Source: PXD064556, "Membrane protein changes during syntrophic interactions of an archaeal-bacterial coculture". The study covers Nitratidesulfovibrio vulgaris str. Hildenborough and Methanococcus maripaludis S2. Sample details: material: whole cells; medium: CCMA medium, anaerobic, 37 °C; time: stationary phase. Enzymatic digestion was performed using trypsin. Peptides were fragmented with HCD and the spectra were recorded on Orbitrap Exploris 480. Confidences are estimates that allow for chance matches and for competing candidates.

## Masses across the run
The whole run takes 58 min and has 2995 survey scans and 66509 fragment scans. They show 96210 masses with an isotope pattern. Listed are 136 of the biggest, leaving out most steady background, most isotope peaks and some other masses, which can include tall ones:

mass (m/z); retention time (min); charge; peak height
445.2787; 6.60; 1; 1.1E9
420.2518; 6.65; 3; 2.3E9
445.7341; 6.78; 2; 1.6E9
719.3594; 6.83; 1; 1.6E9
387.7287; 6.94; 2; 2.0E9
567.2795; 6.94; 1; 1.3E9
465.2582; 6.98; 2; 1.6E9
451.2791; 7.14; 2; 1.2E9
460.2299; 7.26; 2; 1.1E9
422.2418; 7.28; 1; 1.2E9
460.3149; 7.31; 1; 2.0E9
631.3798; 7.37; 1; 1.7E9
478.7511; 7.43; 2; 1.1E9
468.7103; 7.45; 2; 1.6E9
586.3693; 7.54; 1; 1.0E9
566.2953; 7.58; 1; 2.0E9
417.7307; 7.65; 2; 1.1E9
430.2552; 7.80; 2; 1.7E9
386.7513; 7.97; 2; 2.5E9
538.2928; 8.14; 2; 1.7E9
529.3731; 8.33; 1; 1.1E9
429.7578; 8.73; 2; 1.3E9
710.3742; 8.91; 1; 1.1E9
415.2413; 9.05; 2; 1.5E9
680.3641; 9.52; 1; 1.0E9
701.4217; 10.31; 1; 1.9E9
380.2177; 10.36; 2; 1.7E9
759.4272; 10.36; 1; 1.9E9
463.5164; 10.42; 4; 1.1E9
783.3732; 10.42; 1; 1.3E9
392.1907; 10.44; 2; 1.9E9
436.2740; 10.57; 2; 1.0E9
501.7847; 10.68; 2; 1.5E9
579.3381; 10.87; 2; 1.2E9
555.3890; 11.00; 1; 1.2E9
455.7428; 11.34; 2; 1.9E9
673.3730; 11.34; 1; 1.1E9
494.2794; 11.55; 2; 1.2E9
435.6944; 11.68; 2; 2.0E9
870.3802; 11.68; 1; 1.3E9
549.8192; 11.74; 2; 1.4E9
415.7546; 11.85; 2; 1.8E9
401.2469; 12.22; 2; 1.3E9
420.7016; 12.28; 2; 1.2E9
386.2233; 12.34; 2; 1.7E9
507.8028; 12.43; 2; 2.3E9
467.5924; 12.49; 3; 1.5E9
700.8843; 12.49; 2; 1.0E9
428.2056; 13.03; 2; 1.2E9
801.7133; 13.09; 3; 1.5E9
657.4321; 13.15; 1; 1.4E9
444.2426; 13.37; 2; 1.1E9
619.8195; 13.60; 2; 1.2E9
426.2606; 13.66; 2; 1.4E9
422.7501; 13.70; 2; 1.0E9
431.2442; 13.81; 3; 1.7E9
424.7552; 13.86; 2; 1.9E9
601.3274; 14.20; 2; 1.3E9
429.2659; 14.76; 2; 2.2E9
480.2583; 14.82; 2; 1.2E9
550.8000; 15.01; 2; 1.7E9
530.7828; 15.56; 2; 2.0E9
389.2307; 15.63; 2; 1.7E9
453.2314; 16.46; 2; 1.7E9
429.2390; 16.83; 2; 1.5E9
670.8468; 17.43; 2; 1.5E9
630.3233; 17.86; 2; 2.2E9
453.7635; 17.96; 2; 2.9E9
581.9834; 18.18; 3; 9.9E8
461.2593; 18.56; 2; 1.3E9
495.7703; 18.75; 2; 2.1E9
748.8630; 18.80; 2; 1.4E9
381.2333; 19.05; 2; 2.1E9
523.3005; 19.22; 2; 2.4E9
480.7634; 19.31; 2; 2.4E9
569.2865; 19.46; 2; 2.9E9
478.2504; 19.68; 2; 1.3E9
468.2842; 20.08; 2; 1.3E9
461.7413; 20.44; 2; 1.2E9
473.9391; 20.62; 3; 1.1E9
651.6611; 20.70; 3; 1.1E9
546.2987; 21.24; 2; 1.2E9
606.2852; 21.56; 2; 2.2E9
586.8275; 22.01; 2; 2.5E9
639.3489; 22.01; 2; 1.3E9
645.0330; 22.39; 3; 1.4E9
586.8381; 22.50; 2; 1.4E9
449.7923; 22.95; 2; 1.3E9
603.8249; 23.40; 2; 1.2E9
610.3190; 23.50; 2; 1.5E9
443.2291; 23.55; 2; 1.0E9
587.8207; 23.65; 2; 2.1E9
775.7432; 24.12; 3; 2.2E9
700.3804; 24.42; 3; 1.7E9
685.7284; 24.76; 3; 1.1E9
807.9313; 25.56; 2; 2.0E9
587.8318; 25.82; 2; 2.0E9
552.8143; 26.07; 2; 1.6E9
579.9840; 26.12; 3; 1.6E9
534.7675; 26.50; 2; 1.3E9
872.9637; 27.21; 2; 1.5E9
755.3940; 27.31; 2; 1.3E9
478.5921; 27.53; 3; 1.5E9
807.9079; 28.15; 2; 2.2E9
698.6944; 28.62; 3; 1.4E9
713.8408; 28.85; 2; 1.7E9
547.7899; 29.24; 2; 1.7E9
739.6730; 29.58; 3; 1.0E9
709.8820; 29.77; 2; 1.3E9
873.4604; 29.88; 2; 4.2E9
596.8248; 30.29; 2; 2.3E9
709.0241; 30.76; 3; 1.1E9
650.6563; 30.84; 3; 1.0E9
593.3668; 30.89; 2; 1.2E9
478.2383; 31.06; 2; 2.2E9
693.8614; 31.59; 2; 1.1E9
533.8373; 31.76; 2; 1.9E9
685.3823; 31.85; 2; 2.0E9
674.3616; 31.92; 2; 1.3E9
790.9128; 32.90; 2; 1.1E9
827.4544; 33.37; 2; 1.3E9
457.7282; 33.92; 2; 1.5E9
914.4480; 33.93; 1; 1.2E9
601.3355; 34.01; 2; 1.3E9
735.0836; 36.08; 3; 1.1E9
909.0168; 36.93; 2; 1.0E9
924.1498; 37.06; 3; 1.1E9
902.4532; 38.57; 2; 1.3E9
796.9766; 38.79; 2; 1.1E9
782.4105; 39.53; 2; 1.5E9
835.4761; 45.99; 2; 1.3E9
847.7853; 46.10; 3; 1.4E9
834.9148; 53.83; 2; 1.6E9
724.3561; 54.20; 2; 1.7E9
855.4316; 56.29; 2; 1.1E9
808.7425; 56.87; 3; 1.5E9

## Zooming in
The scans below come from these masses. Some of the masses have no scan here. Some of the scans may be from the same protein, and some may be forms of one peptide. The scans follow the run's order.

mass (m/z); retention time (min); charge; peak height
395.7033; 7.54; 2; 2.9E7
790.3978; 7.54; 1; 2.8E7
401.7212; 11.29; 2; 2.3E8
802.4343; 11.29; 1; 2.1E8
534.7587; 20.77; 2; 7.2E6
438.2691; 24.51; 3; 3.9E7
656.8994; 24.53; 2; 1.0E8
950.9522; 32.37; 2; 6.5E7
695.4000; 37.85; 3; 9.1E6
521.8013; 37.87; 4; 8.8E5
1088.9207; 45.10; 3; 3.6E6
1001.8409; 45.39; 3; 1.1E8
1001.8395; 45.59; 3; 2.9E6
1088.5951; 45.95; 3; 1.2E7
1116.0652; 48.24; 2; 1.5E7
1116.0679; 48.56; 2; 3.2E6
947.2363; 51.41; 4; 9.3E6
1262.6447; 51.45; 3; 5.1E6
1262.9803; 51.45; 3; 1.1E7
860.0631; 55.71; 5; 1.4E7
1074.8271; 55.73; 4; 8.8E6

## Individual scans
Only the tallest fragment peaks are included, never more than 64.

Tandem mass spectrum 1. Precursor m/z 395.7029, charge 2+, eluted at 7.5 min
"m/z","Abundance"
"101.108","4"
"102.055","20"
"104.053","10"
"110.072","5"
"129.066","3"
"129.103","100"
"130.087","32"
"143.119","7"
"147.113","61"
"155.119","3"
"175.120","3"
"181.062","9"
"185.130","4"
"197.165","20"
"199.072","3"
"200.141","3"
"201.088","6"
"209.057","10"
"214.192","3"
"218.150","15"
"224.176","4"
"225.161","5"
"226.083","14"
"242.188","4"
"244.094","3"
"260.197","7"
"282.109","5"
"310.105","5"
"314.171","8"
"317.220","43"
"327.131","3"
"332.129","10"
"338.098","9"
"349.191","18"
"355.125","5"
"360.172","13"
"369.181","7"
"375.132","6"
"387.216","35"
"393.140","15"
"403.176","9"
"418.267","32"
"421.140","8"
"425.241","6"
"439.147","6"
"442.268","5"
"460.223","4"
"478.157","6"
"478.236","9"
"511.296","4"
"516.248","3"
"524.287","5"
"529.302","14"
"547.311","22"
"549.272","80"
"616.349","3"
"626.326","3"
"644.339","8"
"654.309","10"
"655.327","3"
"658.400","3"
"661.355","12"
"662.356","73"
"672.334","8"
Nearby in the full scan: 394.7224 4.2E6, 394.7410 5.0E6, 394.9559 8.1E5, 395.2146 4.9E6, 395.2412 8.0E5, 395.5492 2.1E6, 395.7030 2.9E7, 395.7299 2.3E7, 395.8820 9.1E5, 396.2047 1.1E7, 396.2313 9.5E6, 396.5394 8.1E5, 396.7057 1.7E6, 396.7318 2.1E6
Top hit: ENETGIK (0.99)
Fragment ions: y(1) = 147.113; y(2) = 260.197; y(3) = 317.220; y(4) = 418.267; y(5) = 547.311; y(6) = 661.355; b(2) = 244.094; y(1)-H2O = 129.103; y(1)-NH3 = 130.087; y(5)-H2O = 529.302; b(2)-H2O = 226.083; b(3)-H2O = 355.125; a(1) = 102.055; immonium K = 101.108
Probable second peptide in the scan: KIAEMAK/2 at m/z 395.73, with y(2) = 218.150; b(2) = 242.188; y(3) = 349.191; b(4) = 442.268; y(4) = 478.236; y(5) = 549.272; y(6) = 662.356

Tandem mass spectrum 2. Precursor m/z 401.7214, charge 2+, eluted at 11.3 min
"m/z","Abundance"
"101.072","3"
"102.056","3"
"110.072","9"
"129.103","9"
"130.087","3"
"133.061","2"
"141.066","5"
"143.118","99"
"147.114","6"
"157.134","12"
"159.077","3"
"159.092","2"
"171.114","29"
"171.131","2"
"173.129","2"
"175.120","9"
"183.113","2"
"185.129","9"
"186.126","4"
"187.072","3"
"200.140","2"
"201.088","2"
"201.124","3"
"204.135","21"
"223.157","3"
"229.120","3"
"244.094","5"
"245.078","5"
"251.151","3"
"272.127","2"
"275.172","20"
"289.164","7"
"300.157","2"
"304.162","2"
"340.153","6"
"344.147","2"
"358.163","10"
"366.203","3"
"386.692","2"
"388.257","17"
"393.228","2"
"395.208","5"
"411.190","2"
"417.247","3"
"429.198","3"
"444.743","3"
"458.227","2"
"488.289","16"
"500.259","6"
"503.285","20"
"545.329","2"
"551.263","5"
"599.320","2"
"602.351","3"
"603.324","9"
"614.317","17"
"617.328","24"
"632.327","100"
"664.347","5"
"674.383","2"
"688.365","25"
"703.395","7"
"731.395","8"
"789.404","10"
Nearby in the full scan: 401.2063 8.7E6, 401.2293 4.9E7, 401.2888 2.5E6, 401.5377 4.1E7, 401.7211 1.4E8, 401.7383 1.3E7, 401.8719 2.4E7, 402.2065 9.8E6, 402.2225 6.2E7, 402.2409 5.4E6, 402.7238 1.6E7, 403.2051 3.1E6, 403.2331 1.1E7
Top hit: AVEDLAGK (0.99)
Fragment ions: y(1) = 147.114; y(2) = 204.135; y(3) = 275.172; y(4) = 388.257; y(5) = 503.285; y(6) = 632.327; y(7) = 731.395; y(7)^2+ = 366.203; b(2) = 171.114; b(3) = 300.157; y(1)-H2O = 129.103; y(1)-NH3 = 130.087; y(2)-H2O = 186.126; y(6)-H2O = 614.317; a(2) = 143.118; internal LA-CO = 157.134; internal LA = 185.129; internal VE-CO = 201.124; internal VE = 229.120; internal ED = 245.078; internal EDL-H2O = 340.153; internal VED = 344.147; internal EDL = 358.163; internal EDLA = 429.198; immonium E = 102.056

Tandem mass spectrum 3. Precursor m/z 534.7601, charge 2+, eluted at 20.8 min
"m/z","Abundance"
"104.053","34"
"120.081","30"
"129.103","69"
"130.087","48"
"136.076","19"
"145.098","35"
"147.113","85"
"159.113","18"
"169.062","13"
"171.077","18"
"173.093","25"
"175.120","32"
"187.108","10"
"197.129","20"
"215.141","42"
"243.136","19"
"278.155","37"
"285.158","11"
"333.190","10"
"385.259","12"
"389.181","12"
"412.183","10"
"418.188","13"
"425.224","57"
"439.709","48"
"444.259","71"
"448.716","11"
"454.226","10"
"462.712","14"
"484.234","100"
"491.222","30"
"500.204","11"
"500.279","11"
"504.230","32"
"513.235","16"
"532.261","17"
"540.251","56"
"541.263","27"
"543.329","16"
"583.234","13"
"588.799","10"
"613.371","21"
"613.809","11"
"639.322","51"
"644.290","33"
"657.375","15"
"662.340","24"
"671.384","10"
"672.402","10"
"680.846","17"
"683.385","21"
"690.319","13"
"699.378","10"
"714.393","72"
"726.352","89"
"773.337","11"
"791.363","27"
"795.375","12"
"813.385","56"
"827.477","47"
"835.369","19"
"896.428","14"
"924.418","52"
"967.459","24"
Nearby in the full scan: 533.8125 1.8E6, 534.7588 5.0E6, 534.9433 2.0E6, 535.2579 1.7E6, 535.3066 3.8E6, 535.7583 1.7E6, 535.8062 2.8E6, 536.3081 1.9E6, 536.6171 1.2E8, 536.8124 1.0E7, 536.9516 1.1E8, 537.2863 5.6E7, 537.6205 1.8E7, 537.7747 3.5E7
Top hit: TAT[Dehydrated]SSVDFMK (0.85)
Fragment ions: y(1) = 147.113; y(2) = 278.155; y(3) = 425.224; y(4) = 540.251; y(5) = 639.322; y(6) = 726.352; y(7) = 813.385; y(8) = 896.428; y(8)^2+ = 448.716; y(9) = 967.459; y(9)^2+ = 484.234; b(2) = 173.093; b(7) = 644.290; b(8) = 791.363; y(1)-H2O = 129.103; y(1)-NH3 = 130.087; y(7)-H2O = 795.375; y(8)-H2O^2+ = 439.709; b(5)-H2O = 412.183; a(2) = 145.098; internal SV-CO = 159.113; internal T[Dehydrated]S = 171.077; internal SV = 187.108; immonium M = 104.053; immonium F = 120.081

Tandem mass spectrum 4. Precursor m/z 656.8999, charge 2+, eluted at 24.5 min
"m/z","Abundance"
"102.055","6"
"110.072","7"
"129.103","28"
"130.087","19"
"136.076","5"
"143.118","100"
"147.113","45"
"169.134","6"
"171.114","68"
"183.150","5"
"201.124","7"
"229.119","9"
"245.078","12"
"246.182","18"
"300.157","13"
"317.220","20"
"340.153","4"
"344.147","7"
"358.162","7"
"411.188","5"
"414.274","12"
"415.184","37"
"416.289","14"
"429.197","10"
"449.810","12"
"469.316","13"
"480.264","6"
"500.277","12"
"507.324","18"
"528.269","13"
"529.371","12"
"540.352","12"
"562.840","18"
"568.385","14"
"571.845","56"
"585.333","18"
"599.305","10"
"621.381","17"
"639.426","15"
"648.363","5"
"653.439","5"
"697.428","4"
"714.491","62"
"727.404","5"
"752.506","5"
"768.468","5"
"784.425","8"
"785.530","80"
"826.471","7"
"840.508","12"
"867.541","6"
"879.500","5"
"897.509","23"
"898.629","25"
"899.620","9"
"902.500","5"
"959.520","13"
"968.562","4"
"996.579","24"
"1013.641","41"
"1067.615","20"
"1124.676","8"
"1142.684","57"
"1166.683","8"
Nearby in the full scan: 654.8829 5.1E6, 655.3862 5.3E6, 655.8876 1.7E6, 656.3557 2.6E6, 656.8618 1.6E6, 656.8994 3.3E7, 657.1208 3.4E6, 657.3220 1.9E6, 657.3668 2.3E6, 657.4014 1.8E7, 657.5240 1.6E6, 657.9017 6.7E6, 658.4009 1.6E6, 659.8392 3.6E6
Against scan 2, the neutral mass is about 510.36 Da heavier. Recurring here: that scan's b(2), b(3) and y(1). Shifted by that mass, divided by the ion's charge: that scan's y(2) to 714.491 (y(7) here), y(3) to 785.530 (y(8) here), y(5) to 1013.641 (y(10) here), y(6) to 1142.684 (y(11) here), y(7)^2+ to 621.381 (y(12)^2+ here).
Top hit: AVEDLAGKIVAVK (0.99)
Fragment ions: y(1) = 147.113; y(2) = 246.182; y(3) = 317.220; y(4) = 416.289; y(5) = 529.371; y(7) = 714.491; y(8) = 785.530; y(9)^2+ = 449.810; y(10) = 1013.641; y(10)^2+ = 507.324; y(11) = 1142.684; y(11)^2+ = 571.845; y(12)^2+ = 621.381; b(2) = 171.114; b(3) = 300.157; b(4) = 415.184; b(5) = 528.269; b(6) = 599.305; b(8) = 784.425; b(9) = 897.509; b(10) = 996.579; b(11) = 1067.615; b(12) = 1166.683; y(1)-H2O = 129.103; y(1)-NH3 = 130.087; y(11)-H2O = 1124.676; y(11)-H2O^2+ = 562.840; b(9)-H2O = 879.500; a(2) = 143.118; a(5) = 500.277; internal VE-CO = 201.124; internal VE = 229.119; internal ED = 245.078; internal EDL-H2O = 340.153; internal VED = 344.147; internal EDL = 358.162; internal EDLA = 429.197; immonium E = 102.055

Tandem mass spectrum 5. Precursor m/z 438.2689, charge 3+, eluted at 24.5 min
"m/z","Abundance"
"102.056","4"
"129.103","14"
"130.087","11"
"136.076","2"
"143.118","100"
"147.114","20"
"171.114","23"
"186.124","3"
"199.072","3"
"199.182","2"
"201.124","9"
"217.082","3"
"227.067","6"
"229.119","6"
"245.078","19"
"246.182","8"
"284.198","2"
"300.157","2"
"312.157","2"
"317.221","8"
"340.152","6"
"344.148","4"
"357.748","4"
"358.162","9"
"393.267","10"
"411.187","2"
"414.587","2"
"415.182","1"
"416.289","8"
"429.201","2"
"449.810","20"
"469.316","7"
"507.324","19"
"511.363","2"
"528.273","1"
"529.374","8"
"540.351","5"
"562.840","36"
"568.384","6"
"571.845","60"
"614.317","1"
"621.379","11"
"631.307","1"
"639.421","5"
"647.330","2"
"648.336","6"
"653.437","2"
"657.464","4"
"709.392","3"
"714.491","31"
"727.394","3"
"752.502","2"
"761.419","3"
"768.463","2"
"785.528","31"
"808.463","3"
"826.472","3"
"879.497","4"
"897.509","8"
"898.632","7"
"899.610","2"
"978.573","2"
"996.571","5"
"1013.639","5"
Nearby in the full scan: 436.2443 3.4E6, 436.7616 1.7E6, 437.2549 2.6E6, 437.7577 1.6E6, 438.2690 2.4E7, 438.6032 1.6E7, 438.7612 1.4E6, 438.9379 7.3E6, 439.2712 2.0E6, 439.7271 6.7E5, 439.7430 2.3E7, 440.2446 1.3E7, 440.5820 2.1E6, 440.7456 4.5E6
The same neutral mass as scan 4, in a different charge state and at about the same time. Shared peaks include scan 4's y(5), y(7), y(8), y(9)^2+, y(10), y(10)^2+, y(11)^2+ and y(12)^2+.
Top hit: AVEDLAGKIVAVK (0.99)
Fragment ions: y(1) = 147.114; y(2) = 246.182; y(3) = 317.221; y(4) = 416.289; y(5) = 529.374; y(6) = 657.464; y(7) = 714.491; y(7)^2+ = 357.748; y(8) = 785.528; y(8)^2+ = 393.267; y(9)^2+ = 449.810; y(10) = 1013.639; y(10)^2+ = 507.324; y(11)^2+ = 571.845; y(12)^2+ = 621.379; y(12)^3+ = 414.587; b(2) = 171.114; b(3) = 300.157; b(4) = 415.182; b(5) = 528.273; b(9) = 897.509; b(10) = 996.571; y(1)-H2O = 129.103; y(1)-NH3 = 130.087; y(11)-H2O^2+ = 562.840; b(9)-H2O = 879.497; b(10)-H2O = 978.573; a(2) = 143.118; internal GK = 186.124; internal VE-CO = 201.124; internal ED-CO = 217.082; internal ED-H2O = 227.067; internal VE = 229.119; internal ED = 245.078; internal IVA = 284.198; internal EDL-H2O = 340.152; internal VED = 344.148; internal EDL = 358.162; internal EDLA = 429.201; immonium E = 102.056

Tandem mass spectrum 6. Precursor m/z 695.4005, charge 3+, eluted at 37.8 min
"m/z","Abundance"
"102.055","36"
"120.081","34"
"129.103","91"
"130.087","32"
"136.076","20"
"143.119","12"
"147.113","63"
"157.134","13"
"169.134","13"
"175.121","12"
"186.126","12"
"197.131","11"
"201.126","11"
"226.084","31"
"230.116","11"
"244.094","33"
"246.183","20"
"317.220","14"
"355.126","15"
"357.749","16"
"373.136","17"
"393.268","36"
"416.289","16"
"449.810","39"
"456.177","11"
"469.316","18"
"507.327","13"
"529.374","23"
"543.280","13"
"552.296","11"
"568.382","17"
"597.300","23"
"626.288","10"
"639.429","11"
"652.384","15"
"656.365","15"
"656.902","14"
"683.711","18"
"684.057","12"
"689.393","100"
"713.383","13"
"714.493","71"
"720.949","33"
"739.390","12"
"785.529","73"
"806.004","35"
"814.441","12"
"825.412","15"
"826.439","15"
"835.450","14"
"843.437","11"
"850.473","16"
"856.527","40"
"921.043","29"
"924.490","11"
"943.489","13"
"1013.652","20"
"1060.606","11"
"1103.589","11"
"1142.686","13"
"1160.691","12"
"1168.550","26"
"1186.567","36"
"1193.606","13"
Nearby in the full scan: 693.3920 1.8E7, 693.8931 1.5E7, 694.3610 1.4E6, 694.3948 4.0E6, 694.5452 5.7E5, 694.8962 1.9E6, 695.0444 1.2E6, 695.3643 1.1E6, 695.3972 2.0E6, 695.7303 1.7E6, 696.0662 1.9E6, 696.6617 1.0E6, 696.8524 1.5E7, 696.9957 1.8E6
Compared with scan 4, the neutral mass is about 771.39 Da heavier. Recurring here: scan 4's y(4), y(5), y(7), y(8), y(9)^2+, y(10), y(10)^2+ and y(11). Moved by the same mass: that scan's b(4) to 1186.567 (b(11) here).
Top hit: ENETGIKAVEDLAGKIVAVK (0.90)
Fragment ions: y(1) = 147.113; y(2) = 246.183; y(3) = 317.220; y(4) = 416.289; y(5) = 529.374; y(7) = 714.493; y(7)^2+ = 357.749; y(8) = 785.529; y(8)^2+ = 393.268; y(9)^2+ = 449.810; y(10) = 1013.652; y(10)^2+ = 507.327; y(11) = 1142.686; y(13)^2+ = 656.902; y(14)^2+ = 720.949; y(16)^2+ = 806.004; y(17)^2+ = 856.527; y(18)^2+ = 921.043; y(19)^3+ = 652.384; b(2) = 244.094; b(3) = 373.136; b(8) = 843.437; b(11) = 1186.567; y(1)-H2O = 129.103; y(1)-NH3 = 130.087; b(2)-H2O = 226.084; b(3)-H2O = 355.126; b(4)-H2O = 456.177; b(6)-H2O = 626.288; b(8)-H2O = 825.412; b(9)-H2O = 924.490; b(11)-H2O = 1168.550; b(16)-NH3^2+ = 826.439; a(1) = 102.055; prec-H2O^3+ = 689.393; internal GK = 186.126

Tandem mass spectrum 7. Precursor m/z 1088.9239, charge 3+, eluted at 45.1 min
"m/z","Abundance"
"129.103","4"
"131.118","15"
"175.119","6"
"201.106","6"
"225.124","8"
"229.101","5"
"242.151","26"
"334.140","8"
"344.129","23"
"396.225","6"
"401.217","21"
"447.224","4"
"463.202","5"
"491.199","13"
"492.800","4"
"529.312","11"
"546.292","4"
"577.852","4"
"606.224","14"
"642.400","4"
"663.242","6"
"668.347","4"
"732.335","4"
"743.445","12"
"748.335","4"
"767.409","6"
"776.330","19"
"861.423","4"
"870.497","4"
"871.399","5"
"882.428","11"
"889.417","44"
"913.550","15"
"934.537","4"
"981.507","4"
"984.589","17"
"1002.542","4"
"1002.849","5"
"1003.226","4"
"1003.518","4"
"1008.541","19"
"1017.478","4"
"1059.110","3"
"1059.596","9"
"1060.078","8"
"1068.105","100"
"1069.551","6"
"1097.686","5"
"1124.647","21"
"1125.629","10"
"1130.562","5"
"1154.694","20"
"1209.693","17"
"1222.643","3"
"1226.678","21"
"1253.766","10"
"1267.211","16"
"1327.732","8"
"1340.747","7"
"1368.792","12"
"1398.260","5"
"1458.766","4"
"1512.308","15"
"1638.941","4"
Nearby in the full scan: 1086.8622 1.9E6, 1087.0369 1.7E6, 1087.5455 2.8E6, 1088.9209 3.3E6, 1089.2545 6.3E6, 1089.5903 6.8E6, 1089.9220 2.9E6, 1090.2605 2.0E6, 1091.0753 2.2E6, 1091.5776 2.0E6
Top hit: LQPMDFN[Deamidated]GIIPGLQTGNVDVGIAGITIKPER (0.99)
Fragment ions: y(1) = 175.119; y(3) = 401.217; y(4) = 529.312; y(5) = 642.400; y(6) = 743.445; y(8) = 913.550; y(9) = 984.589; y(9)^2+ = 492.800; y(10) = 1097.686; y(11) = 1154.694; y(11)^2+ = 577.852; y(12) = 1253.766; y(13) = 1368.792; y(16) = 1638.941; y(17)^2+ = 870.497; y(21)^2+ = 1068.105; y(22)^2+ = 1124.647; y(24)^2+ = 1209.693; y(25)^2+ = 1267.211; y(26)^2+ = 1340.747; y(27)^2+ = 1398.260; y(29)^2+ = 1512.308; y(29)^3+ = 1008.541; b(2) = 242.151; b(6) = 732.335; b(9) = 1017.478; b(10) = 1130.562; y(21)-H2O^2+ = 1059.110; y(21)-NH3^2+ = 1059.596; b(2)-NH3 = 225.124; internal PM-CO = 201.106; internal PM = 229.101; internal PMD = 344.129; internal PGLQ = 396.225; internal PMDF = 491.199; internal PMDFN[Deamidated] = 606.224

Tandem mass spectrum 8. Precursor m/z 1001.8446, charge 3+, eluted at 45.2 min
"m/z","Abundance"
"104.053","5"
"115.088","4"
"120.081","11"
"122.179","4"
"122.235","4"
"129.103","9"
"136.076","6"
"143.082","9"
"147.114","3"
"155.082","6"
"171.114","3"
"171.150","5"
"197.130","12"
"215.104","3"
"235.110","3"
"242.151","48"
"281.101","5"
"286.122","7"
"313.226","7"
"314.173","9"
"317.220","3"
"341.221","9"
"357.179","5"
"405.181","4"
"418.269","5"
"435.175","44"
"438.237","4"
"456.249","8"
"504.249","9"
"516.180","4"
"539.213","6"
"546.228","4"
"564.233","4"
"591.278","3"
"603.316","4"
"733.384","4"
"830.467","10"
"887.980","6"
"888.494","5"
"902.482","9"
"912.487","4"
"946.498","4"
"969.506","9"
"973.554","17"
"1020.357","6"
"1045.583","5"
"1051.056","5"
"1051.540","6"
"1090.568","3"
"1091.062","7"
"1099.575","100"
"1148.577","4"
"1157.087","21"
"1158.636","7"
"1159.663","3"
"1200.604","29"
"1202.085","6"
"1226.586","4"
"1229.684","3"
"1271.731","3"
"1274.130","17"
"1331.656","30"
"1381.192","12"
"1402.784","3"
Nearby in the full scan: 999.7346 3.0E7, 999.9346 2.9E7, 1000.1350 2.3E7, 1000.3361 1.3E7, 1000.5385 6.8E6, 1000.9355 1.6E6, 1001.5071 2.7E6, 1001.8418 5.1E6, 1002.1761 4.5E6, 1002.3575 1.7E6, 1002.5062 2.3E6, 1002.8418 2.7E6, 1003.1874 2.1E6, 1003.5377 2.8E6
Top hit: AAVVDFSDPYYDSGLMILVRENETGIK via the M+1 peak (0.99)
Fragment ions: y(1) = 147.114; y(3) = 317.220; y(4) = 418.269; y(8) = 946.498; y(9) = 1045.583; y(10) = 1158.636; y(11) = 1271.731; y(12) = 1402.784; y(15)^2+ = 830.467; y(16)^2+ = 887.980; y(17)^2+ = 969.506; y(18)^2+ = 1051.056; y(19)^2+ = 1099.575; y(20)^2+ = 1157.087; y(21)^2+ = 1200.604; y(22)^2+ = 1274.130; y(23)^2+ = 1331.656; y(24)^2+ = 1381.192; b(2) = 143.082; b(3) = 242.151; b(4) = 341.221; b(5) = 456.249; b(6) = 603.316; y(1)-H2O = 129.103; y(19)-H2O^2+ = 1090.568; y(19)-NH3^2+ = 1091.062; y(20)-NH3^2+ = 1148.577; b(5)-H2O = 438.237; a(2) = 115.088; a(4) = 313.226; internal AV = 171.114; internal VD = 215.104; internal FS = 235.110; internal VVD = 314.173; immonium M = 104.053; immonium F = 120.081; immonium Y = 136.076

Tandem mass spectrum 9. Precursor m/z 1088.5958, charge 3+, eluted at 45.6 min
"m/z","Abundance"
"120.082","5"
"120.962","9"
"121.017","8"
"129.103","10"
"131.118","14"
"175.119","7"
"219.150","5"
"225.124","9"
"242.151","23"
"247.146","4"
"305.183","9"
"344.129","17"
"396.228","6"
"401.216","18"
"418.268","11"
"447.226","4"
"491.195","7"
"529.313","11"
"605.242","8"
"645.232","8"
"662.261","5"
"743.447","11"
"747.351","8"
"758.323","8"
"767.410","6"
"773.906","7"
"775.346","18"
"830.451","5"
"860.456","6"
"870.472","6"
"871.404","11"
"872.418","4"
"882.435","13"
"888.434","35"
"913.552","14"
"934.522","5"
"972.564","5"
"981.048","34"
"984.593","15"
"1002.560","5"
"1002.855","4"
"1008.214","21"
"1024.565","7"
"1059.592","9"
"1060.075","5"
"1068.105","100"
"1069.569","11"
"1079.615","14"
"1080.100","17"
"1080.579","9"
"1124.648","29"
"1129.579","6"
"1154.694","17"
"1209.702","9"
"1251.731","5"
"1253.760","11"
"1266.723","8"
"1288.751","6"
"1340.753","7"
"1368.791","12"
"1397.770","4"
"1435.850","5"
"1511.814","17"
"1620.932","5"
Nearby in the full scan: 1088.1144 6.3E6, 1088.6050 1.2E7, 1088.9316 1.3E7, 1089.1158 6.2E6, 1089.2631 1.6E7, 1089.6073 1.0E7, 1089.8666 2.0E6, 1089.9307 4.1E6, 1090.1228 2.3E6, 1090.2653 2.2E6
Compared with scan 7, the neutral mass is about 0.98 Da lighter. Recurring here: scan 7's y(8), y(9), y(11), y(12), y(13), y(21)^2+, y(22)^2+ and y(24)^2+. Moved by the same mass, divided by the ion's charge: scan 7's b(10) to 1129.579, y(25)^2+ to 1266.723, y(27)^2+ to 1397.770, y(29)^2+ to 1511.814, y(29)^3+ to 1008.214.
Top hit: LQPMDFNGIIPGLQTGNVDVGIAGITIKPER (0.99)
Fragment ions: y(1) = 175.119; y(3) = 401.216; y(4) = 529.313; y(6) = 743.447; y(8) = 913.552; y(9) = 984.593; y(11) = 1154.694; y(12) = 1253.760; y(13) = 1368.791; y(18)^2+ = 934.522; y(21)^2+ = 1068.105; y(22)^2+ = 1124.648; y(24)^2+ = 1209.702; y(25)^2+ = 1266.723; y(27)^2+ = 1397.770; y(29)^2+ = 1511.814; y(29)^3+ = 1008.214; b(2) = 242.151; b(10) = 1129.579; y(16)-H2O = 1620.932; y(21)-NH3^2+ = 1059.592; b(2)-NH3 = 225.124; internal PMD = 344.129; internal PGLQ = 396.228; internal PMDFN = 605.242; internal PMDFNG = 662.261; immonium F = 120.082

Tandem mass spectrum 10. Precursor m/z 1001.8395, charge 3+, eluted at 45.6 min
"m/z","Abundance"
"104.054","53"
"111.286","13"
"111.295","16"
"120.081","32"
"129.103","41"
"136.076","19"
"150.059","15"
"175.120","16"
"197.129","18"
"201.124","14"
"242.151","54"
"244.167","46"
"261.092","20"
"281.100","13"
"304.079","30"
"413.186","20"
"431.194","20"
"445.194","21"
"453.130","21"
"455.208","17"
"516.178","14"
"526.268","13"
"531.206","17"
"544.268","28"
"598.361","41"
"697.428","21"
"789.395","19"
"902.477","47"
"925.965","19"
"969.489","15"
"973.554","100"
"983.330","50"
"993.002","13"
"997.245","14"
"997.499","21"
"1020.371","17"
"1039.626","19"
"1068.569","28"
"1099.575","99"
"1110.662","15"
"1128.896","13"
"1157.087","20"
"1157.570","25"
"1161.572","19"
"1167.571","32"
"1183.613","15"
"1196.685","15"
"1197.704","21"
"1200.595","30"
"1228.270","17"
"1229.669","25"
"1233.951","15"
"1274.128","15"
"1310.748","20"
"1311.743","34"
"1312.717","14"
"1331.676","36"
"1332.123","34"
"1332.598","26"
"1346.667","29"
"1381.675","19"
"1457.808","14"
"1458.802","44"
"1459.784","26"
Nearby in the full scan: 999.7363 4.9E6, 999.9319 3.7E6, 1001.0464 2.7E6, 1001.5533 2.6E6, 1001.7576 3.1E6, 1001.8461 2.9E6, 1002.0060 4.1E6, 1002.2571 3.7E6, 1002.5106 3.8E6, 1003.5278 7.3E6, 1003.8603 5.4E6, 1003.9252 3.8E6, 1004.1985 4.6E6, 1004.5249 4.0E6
Top hit: AAVVDFSDPYYDSGLMILVRENETGIK via the M+1 peak (0.60)
Fragment ions: y(17)^2+ = 969.489; y(19)^2+ = 1099.575; y(20)^2+ = 1157.087; y(21)^2+ = 1200.595; y(22)^2+ = 1274.128; b(3) = 242.151; y(1)-H2O = 129.103; y(4)-NH3^2+ = 201.124; immonium M = 104.054; immonium F = 120.081; immonium Y = 136.076

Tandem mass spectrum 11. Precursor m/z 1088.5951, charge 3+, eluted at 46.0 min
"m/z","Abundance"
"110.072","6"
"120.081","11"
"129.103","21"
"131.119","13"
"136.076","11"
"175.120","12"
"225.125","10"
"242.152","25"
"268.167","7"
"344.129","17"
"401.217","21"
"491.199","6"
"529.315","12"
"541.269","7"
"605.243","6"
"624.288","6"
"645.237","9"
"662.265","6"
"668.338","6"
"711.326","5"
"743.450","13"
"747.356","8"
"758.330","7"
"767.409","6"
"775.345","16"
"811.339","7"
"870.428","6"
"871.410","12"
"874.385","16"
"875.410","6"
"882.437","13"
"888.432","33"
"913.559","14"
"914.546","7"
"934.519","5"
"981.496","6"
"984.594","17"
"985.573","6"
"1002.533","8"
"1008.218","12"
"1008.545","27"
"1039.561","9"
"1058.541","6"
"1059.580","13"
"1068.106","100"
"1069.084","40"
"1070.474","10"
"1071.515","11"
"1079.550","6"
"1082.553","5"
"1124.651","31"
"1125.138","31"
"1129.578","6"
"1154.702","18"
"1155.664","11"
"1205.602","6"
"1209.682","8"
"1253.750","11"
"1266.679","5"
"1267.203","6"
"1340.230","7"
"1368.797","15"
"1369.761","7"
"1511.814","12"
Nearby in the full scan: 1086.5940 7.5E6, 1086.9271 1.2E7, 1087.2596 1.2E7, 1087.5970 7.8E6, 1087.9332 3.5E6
Same precursor as scan 9 and at about the same time. The peaks in common include that scan's y(12), y(13), y(18)^2+, y(21)^2+, y(22)^2+, y(24)^2+, y(29)^2+ and y(29)^3+.
Top hit: LQPMDFNGIIPGLQTGNVDVGIAGITIKPER (0.99)
Fragment ions: y(1) = 175.120; y(3) = 401.217; y(4) = 529.315; y(6) = 743.450; y(8) = 913.559; y(9) = 984.594; y(11) = 1154.702; y(12) = 1253.750; y(13) = 1368.797; y(18)^2+ = 934.519; y(21)^2+ = 1068.106; y(22)^2+ = 1124.651; y(24)^2+ = 1209.682; y(29)^2+ = 1511.814; y(29)^3+ = 1008.218; b(2) = 242.152; b(10) = 1129.578; y(21)-NH3^2+ = 1059.580; b(2)-NH3 = 225.125; internal IPG = 268.167; internal PMD = 344.129; internal PMDF = 491.199; internal PMDFN = 605.243; internal PMDFNG = 662.265; immonium F = 120.081; y(29)^3+ isotope = 1008.545

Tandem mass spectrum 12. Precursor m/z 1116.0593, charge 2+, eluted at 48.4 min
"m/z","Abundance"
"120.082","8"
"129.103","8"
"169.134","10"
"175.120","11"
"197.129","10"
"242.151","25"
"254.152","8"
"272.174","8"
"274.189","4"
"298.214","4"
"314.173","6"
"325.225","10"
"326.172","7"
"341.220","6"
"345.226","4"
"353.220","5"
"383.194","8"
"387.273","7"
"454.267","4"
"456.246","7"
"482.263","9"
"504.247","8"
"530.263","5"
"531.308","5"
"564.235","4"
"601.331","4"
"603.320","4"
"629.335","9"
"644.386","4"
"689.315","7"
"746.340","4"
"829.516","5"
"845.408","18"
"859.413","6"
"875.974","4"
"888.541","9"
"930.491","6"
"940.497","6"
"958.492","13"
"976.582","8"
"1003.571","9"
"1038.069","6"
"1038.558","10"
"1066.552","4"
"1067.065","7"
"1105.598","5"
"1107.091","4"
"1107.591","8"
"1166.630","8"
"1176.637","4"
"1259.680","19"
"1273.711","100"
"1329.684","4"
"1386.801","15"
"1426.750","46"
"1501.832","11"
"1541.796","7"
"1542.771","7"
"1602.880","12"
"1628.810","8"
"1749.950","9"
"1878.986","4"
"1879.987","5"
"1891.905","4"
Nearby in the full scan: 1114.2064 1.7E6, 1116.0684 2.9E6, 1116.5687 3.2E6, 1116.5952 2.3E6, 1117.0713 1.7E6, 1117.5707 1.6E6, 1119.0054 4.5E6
Top hit: AAVVDFSDPYYDSGLMILVR (0.99)
Fragment ions: y(1) = 175.120; y(2) = 274.189; y(3) = 387.273; y(8) = 888.541; y(9) = 1003.571; y(10) = 1166.630; y(11) = 1329.684; y(12) = 1426.750; y(13) = 1541.796; y(14) = 1628.810; b(3) = 242.151; b(4) = 341.220; b(5) = 456.246; b(6) = 603.320; internal VVD = 314.173; immonium F = 120.082
Probable second peptide in the scan: VGPVEFTDIPAEFGKLWAVR/2 at m/z 1116.11, with b(3) = 254.152; y(3) = 345.226; b(4) = 353.220; b(5) = 482.263; y(4) = 531.308; b(6) = 629.335; b(8) = 845.408; b(9) = 958.492; y(8) = 976.582; y(11) = 1273.711; y(12) = 1386.801; y(13) = 1501.832; y(14) = 1602.880; y(15) = 1749.950; y(16) = 1878.986

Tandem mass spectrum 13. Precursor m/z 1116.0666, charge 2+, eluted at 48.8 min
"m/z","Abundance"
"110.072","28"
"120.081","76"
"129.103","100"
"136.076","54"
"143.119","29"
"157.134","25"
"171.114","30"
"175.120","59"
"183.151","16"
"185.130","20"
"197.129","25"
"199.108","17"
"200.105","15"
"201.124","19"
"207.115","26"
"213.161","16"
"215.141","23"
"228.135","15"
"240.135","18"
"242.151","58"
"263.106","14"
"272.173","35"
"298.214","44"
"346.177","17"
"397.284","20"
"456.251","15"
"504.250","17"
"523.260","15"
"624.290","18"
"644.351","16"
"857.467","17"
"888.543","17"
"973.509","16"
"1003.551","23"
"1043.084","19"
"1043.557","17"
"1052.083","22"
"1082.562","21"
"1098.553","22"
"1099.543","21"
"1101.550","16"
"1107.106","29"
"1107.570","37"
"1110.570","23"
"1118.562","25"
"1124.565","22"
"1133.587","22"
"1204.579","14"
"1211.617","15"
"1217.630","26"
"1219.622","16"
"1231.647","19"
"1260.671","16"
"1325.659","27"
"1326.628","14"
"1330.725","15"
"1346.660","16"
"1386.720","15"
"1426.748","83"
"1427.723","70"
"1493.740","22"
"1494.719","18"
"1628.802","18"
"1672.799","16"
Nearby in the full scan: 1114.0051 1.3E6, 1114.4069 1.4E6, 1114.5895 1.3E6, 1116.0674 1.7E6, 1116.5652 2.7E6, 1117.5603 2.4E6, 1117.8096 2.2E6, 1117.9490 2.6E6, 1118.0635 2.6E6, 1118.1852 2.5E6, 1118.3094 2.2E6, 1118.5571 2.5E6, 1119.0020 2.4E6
Same precursor as scan 12 and at about the same time. The peaks in common include that scan's b(3), b(5), y(1), y(8), y(9), y(12) and y(14).
Top hit: AAVVDFSDPYYDSGLMILVR (0.90)
Fragment ions: y(1) = 175.120; y(8) = 888.543; y(9) = 1003.551; y(12) = 1426.748; y(14) = 1628.802; b(3) = 242.151; b(5) = 456.251; prec-NH3^2+ = 1107.570; immonium F = 120.081; immonium Y = 136.076

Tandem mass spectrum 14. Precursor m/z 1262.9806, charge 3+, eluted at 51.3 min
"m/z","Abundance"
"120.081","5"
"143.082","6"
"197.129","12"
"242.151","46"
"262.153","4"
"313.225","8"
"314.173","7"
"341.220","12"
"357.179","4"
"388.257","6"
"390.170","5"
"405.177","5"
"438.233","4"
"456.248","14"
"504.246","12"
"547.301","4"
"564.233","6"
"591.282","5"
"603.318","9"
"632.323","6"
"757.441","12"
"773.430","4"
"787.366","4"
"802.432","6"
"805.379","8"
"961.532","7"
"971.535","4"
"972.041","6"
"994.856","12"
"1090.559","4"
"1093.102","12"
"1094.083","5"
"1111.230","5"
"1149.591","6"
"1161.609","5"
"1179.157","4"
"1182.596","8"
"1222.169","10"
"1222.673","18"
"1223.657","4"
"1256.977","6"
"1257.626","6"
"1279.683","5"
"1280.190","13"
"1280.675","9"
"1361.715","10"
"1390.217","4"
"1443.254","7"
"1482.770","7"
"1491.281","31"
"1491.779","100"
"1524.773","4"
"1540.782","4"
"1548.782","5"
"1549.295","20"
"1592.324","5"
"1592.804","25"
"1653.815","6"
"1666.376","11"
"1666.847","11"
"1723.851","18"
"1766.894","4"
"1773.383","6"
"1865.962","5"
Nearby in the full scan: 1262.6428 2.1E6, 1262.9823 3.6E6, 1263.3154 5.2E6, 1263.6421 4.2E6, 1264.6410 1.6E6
Relative to scan 12, the neutral mass is about 1555.82 Da heavier. The peaks in common include scan 12's b(3), b(4), b(5) and b(6).
Top hit: AAVVDFSDPYYDSGLMILVREN[Deamidated]ETGIKAVEDLAGK (0.80)
Fragment ions: y(4) = 388.257; y(6) = 632.323; y(8) = 802.432; y(18)^2+ = 972.041; y(20)^2+ = 1094.083; y(22)^2+ = 1179.157; y(23)^2+ = 1222.673; y(24)^2+ = 1280.190; y(25)^2+ = 1361.715; y(26)^2+ = 1443.254; y(27)^2+ = 1491.779; y(28)^2+ = 1549.295; y(29)^2+ = 1592.804; y(31)^2+ = 1723.851; y(32)^2+ = 1773.383; y(32)^3+ = 1182.596; b(2) = 143.082; b(3) = 242.151; b(4) = 341.220; b(5) = 456.248; b(6) = 603.318; b(8) = 805.379; y(27)-H2O^2+ = 1482.770; y(28)-NH3^2+ = 1540.782; b(5)-H2O = 438.233; b(8)-H2O = 787.366; a(4) = 313.225; prec-H2O^3+ = 1256.977; internal VVD = 314.173; internal DLAG = 357.179; immonium F = 120.081

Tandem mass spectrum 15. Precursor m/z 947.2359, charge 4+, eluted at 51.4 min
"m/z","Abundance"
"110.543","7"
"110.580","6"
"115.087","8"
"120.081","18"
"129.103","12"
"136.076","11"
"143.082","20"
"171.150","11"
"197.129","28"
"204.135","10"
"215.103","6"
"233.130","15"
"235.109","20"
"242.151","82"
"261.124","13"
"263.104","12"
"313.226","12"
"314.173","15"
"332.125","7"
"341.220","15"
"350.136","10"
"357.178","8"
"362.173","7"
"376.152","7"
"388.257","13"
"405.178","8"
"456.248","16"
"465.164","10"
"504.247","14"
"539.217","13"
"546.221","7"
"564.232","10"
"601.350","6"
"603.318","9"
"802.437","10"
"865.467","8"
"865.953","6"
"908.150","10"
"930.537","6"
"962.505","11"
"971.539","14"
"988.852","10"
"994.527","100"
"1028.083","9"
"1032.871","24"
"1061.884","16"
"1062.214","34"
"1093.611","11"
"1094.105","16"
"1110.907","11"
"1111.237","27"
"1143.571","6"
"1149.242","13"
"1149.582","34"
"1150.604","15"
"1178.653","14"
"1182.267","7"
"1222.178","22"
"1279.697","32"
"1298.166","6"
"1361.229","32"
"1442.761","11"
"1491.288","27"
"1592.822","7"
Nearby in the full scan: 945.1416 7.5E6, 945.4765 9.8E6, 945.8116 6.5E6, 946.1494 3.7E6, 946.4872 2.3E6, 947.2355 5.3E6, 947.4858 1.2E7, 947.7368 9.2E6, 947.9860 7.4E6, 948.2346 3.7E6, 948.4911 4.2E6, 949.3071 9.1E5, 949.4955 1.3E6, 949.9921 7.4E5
Compared with scan 12, the neutral mass is about 1554.81 Da heavier. Recurring here: that scan's b(3), b(4), b(5) and b(6).
Top hit: AAVVDFSDPYYDSGLMILVRENETGIKAVEDLAGK (0.99)
Fragment ions: y(2) = 204.135; y(4) = 388.257; y(8) = 802.437; y(9) = 930.537; y(12)^2+ = 601.350; y(16)^2+ = 865.467; y(18)^2+ = 971.539; y(19)^2+ = 1028.083; y(20)^2+ = 1093.611; y(22)^2+ = 1178.653; y(23)^2+ = 1222.178; y(24)^2+ = 1279.697; y(25)^2+ = 1361.229; y(26)^2+ = 1442.761; y(27)^2+ = 1491.288; y(27)^3+ = 994.527; y(28)^3+ = 1032.871; y(29)^3+ = 1061.884; y(30)^3+ = 1110.907; y(31)^3+ = 1149.242; y(32)^3+ = 1182.267; b(2) = 143.082; b(3) = 242.151; b(4) = 341.220; b(5) = 456.248; b(6) = 603.318; y(1)-H2O = 129.103; a(2) = 115.087; a(4) = 313.226; internal VD = 215.103; internal PY-CO = 233.130; internal FS = 235.109; internal PY = 261.124; internal DF = 263.104; internal VVD = 314.173; internal DFS-H2O = 332.125; internal DFS = 350.136; internal DLAG = 357.178; internal VDF = 362.173; internal DPY = 376.152; internal DFSD = 465.164; internal DPYY = 539.217; immonium F = 120.081; immonium Y = 136.076; y(29)^3+ isotope = 1062.214; y(20)^2+ isotope = 1094.105; y(30)^3+ isotope = 1111.237; y(31)^3+ isotope = 1149.582

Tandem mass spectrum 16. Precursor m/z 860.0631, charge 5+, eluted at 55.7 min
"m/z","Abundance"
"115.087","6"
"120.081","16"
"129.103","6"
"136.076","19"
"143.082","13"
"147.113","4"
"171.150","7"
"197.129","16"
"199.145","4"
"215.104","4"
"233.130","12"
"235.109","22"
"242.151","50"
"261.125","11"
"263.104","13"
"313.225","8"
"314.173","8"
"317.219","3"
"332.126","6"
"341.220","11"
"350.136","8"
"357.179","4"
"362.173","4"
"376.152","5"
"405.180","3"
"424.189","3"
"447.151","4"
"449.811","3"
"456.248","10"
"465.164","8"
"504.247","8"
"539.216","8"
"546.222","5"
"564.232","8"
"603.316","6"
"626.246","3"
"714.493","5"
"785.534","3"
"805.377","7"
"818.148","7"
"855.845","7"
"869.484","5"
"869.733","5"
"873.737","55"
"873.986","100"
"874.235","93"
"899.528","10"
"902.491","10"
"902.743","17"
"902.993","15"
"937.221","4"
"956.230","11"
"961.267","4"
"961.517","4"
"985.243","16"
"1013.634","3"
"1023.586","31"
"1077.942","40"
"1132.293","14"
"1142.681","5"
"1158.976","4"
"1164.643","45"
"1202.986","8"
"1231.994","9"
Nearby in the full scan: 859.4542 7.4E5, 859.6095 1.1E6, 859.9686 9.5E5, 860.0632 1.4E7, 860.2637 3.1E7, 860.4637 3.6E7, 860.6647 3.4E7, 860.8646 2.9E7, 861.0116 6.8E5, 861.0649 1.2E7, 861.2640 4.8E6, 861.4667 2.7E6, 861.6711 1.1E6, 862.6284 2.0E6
Relative to scan 15, the neutral mass is about 510.36 Da heavier. The peaks in common include that scan's b(2), b(3), b(4), b(5) and b(6). Moved by the same mass, divided by the ion's charge: that scan's y(2) to 714.493 (y(7) here), y(27)^3+ to 1164.643 (y(32)^3+ here), y(28)^3+ to 1202.986 (y(33)^3+ here), y(29)^3+ to 1231.994 (y(34)^3+ here).
Top hit: AAVVDFSDPYYDSGLMILVRENETGIKAVEDLAGKIVAVK (0.99)
Fragment ions: y(1) = 147.113; y(3) = 317.219; y(7) = 714.493; y(8) = 785.534; y(9)^2+ = 449.811; y(10) = 1013.634; y(11) = 1142.681; y(23)^3+ = 818.148; y(24)^3+ = 855.845; y(25)^3+ = 899.528; y(26)^3+ = 937.221; y(27)^3+ = 956.230; y(28)^3+ = 985.243; y(29)^3+ = 1023.586; y(30)^3+ = 1077.942; y(31)^3+ = 1132.293; y(32)^3+ = 1164.643; y(33)^3+ = 1202.986; y(34)^3+ = 1231.994; b(2) = 143.082; b(3) = 242.151; b(4) = 341.220; b(5) = 456.248; b(6) = 603.316; b(8) = 805.377; y(1)-H2O = 129.103; a(2) = 115.087; a(4) = 313.225; internal VV-CO = 171.150; internal VV = 199.145; internal VD = 215.104; internal PY-CO = 233.130; internal FS = 235.109; internal PY = 261.125; internal DF = 263.104; internal VVD = 314.173; internal DFS-H2O = 332.126; internal DFS = 350.136; internal DLAG = 357.179; internal VDF = 362.173; internal DPY = 376.152; internal PYY = 424.189; internal DFSD = 465.164; internal DPYY = 539.216; internal PYYDS = 626.246; immonium F = 120.081; immonium Y = 136.076

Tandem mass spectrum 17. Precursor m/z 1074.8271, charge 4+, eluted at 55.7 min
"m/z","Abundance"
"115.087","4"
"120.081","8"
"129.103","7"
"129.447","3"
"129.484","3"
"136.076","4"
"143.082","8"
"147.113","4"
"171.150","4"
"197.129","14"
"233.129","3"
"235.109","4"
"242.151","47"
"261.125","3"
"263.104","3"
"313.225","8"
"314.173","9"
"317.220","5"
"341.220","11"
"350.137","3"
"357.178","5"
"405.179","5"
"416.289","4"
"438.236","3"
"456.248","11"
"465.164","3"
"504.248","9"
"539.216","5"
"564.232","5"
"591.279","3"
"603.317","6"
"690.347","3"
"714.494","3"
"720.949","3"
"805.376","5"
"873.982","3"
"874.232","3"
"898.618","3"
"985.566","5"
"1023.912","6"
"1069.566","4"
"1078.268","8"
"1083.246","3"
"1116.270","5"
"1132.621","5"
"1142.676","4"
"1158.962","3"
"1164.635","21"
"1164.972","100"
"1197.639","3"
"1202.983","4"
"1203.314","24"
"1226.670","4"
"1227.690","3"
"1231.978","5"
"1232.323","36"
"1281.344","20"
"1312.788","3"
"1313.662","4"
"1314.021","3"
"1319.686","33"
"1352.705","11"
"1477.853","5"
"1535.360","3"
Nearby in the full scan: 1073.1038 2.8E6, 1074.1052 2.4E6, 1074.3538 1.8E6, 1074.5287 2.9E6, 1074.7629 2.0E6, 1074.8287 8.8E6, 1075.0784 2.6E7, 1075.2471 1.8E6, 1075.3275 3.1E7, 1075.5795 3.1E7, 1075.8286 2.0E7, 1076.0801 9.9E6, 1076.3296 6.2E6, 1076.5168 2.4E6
The same neutral mass as scan 16, in a different charge state and at about the same time. Shared peaks include scan 16's b(6), b(8), y(1), y(3), y(7), y(11), y(32)^3+ and y(33)^3+.
Top hit: AAVVDFSDPYYDSGLMILVRENETGIKAVEDLAGKIVAVK (0.90)
Fragment ions: y(1) = 147.113; y(3) = 317.220; y(4) = 416.289; y(7) = 714.494; y(9) = 898.618; y(11) = 1142.676; y(13) = 1312.788; y(14)^2+ = 720.949; y(32)^3+ = 1164.635; y(33)^3+ = 1202.983; b(2) = 143.082; b(3) = 242.151; b(4) = 341.220; b(5) = 456.248; b(6) = 603.317; b(7) = 690.347; b(8) = 805.376; y(1)-H2O = 129.103; b(5)-H2O = 438.236; a(2) = 115.087; a(4) = 313.225; internal VVD = 314.173; internal DFS = 350.137; internal DLAG = 357.178; internal DFSD = 465.164; internal DPYY = 539.216; immonium F = 120.081; immonium Y = 136.076

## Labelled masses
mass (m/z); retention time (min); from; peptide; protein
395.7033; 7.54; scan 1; ENETGIK; glnH
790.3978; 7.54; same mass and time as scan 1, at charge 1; ENETGIK; glnH
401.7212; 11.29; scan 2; AVEDLAGK; glnH
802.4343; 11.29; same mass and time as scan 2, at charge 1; AVEDLAGK; glnH
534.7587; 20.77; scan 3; TAT[Dehydrated]SSVDFMK; glnH
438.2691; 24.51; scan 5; AVEDLAGKIVAVK; glnH
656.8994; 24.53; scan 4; AVEDLAGKIVAVK; glnH
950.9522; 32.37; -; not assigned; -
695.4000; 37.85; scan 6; ENETGIKAVEDLAGKIVAVK; glnH
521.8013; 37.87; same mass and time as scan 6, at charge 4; ENETGIKAVEDLAGKIVAVK; glnH
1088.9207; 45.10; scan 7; LQPMDFN[Deamidated]GIIPGLQTGNVDVGIAGITIKPER; glnH
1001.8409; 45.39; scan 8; AAVVDFSDPYYDSGLMILVRENETGIK via the M+1 peak; glnH
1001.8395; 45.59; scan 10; AAVVDFSDPYYDSGLMILVRENETGIK via the M+1 peak (uncertain); glnH, if the peptide is right
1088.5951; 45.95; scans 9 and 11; LQPMDFNGIIPGLQTGNVDVGIAGITIKPER; glnH
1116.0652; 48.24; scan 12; AAVVDFSDPYYDSGLMILVR; glnH
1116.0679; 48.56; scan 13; AAVVDFSDPYYDSGLMILVR; glnH
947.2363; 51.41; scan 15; AAVVDFSDPYYDSGLMILVRENETGIKAVEDLAGK; glnH
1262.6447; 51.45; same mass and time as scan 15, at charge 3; AAVVDFSDPYYDSGLMILVRENETGIKAVEDLAGK; glnH
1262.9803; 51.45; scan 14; AAVVDFSDPYYDSGLMILVREN[Deamidated]ETGIKAVEDLAGK (uncertain); glnH, if the peptide is right
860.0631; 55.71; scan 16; AAVVDFSDPYYDSGLMILVRENETGIKAVEDLAGKIVAVK; glnH
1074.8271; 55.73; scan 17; AAVVDFSDPYYDSGLMILVRENETGIKAVEDLAGKIVAVK; glnH

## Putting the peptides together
- Scans 1, 2, 3, 4, 5, 6, 7, 8, 9, 11, 12, 13, 15, 16 and 17: 10 peptides of Glutamine ABC transporter, periplasmic glutamine-binding protein (glnH, Q72FV6, Nitratidesulfovibrio vulgaris). These scans cover residues 67-147 of its 249 residues. Scans 10 and 14 may belong here too.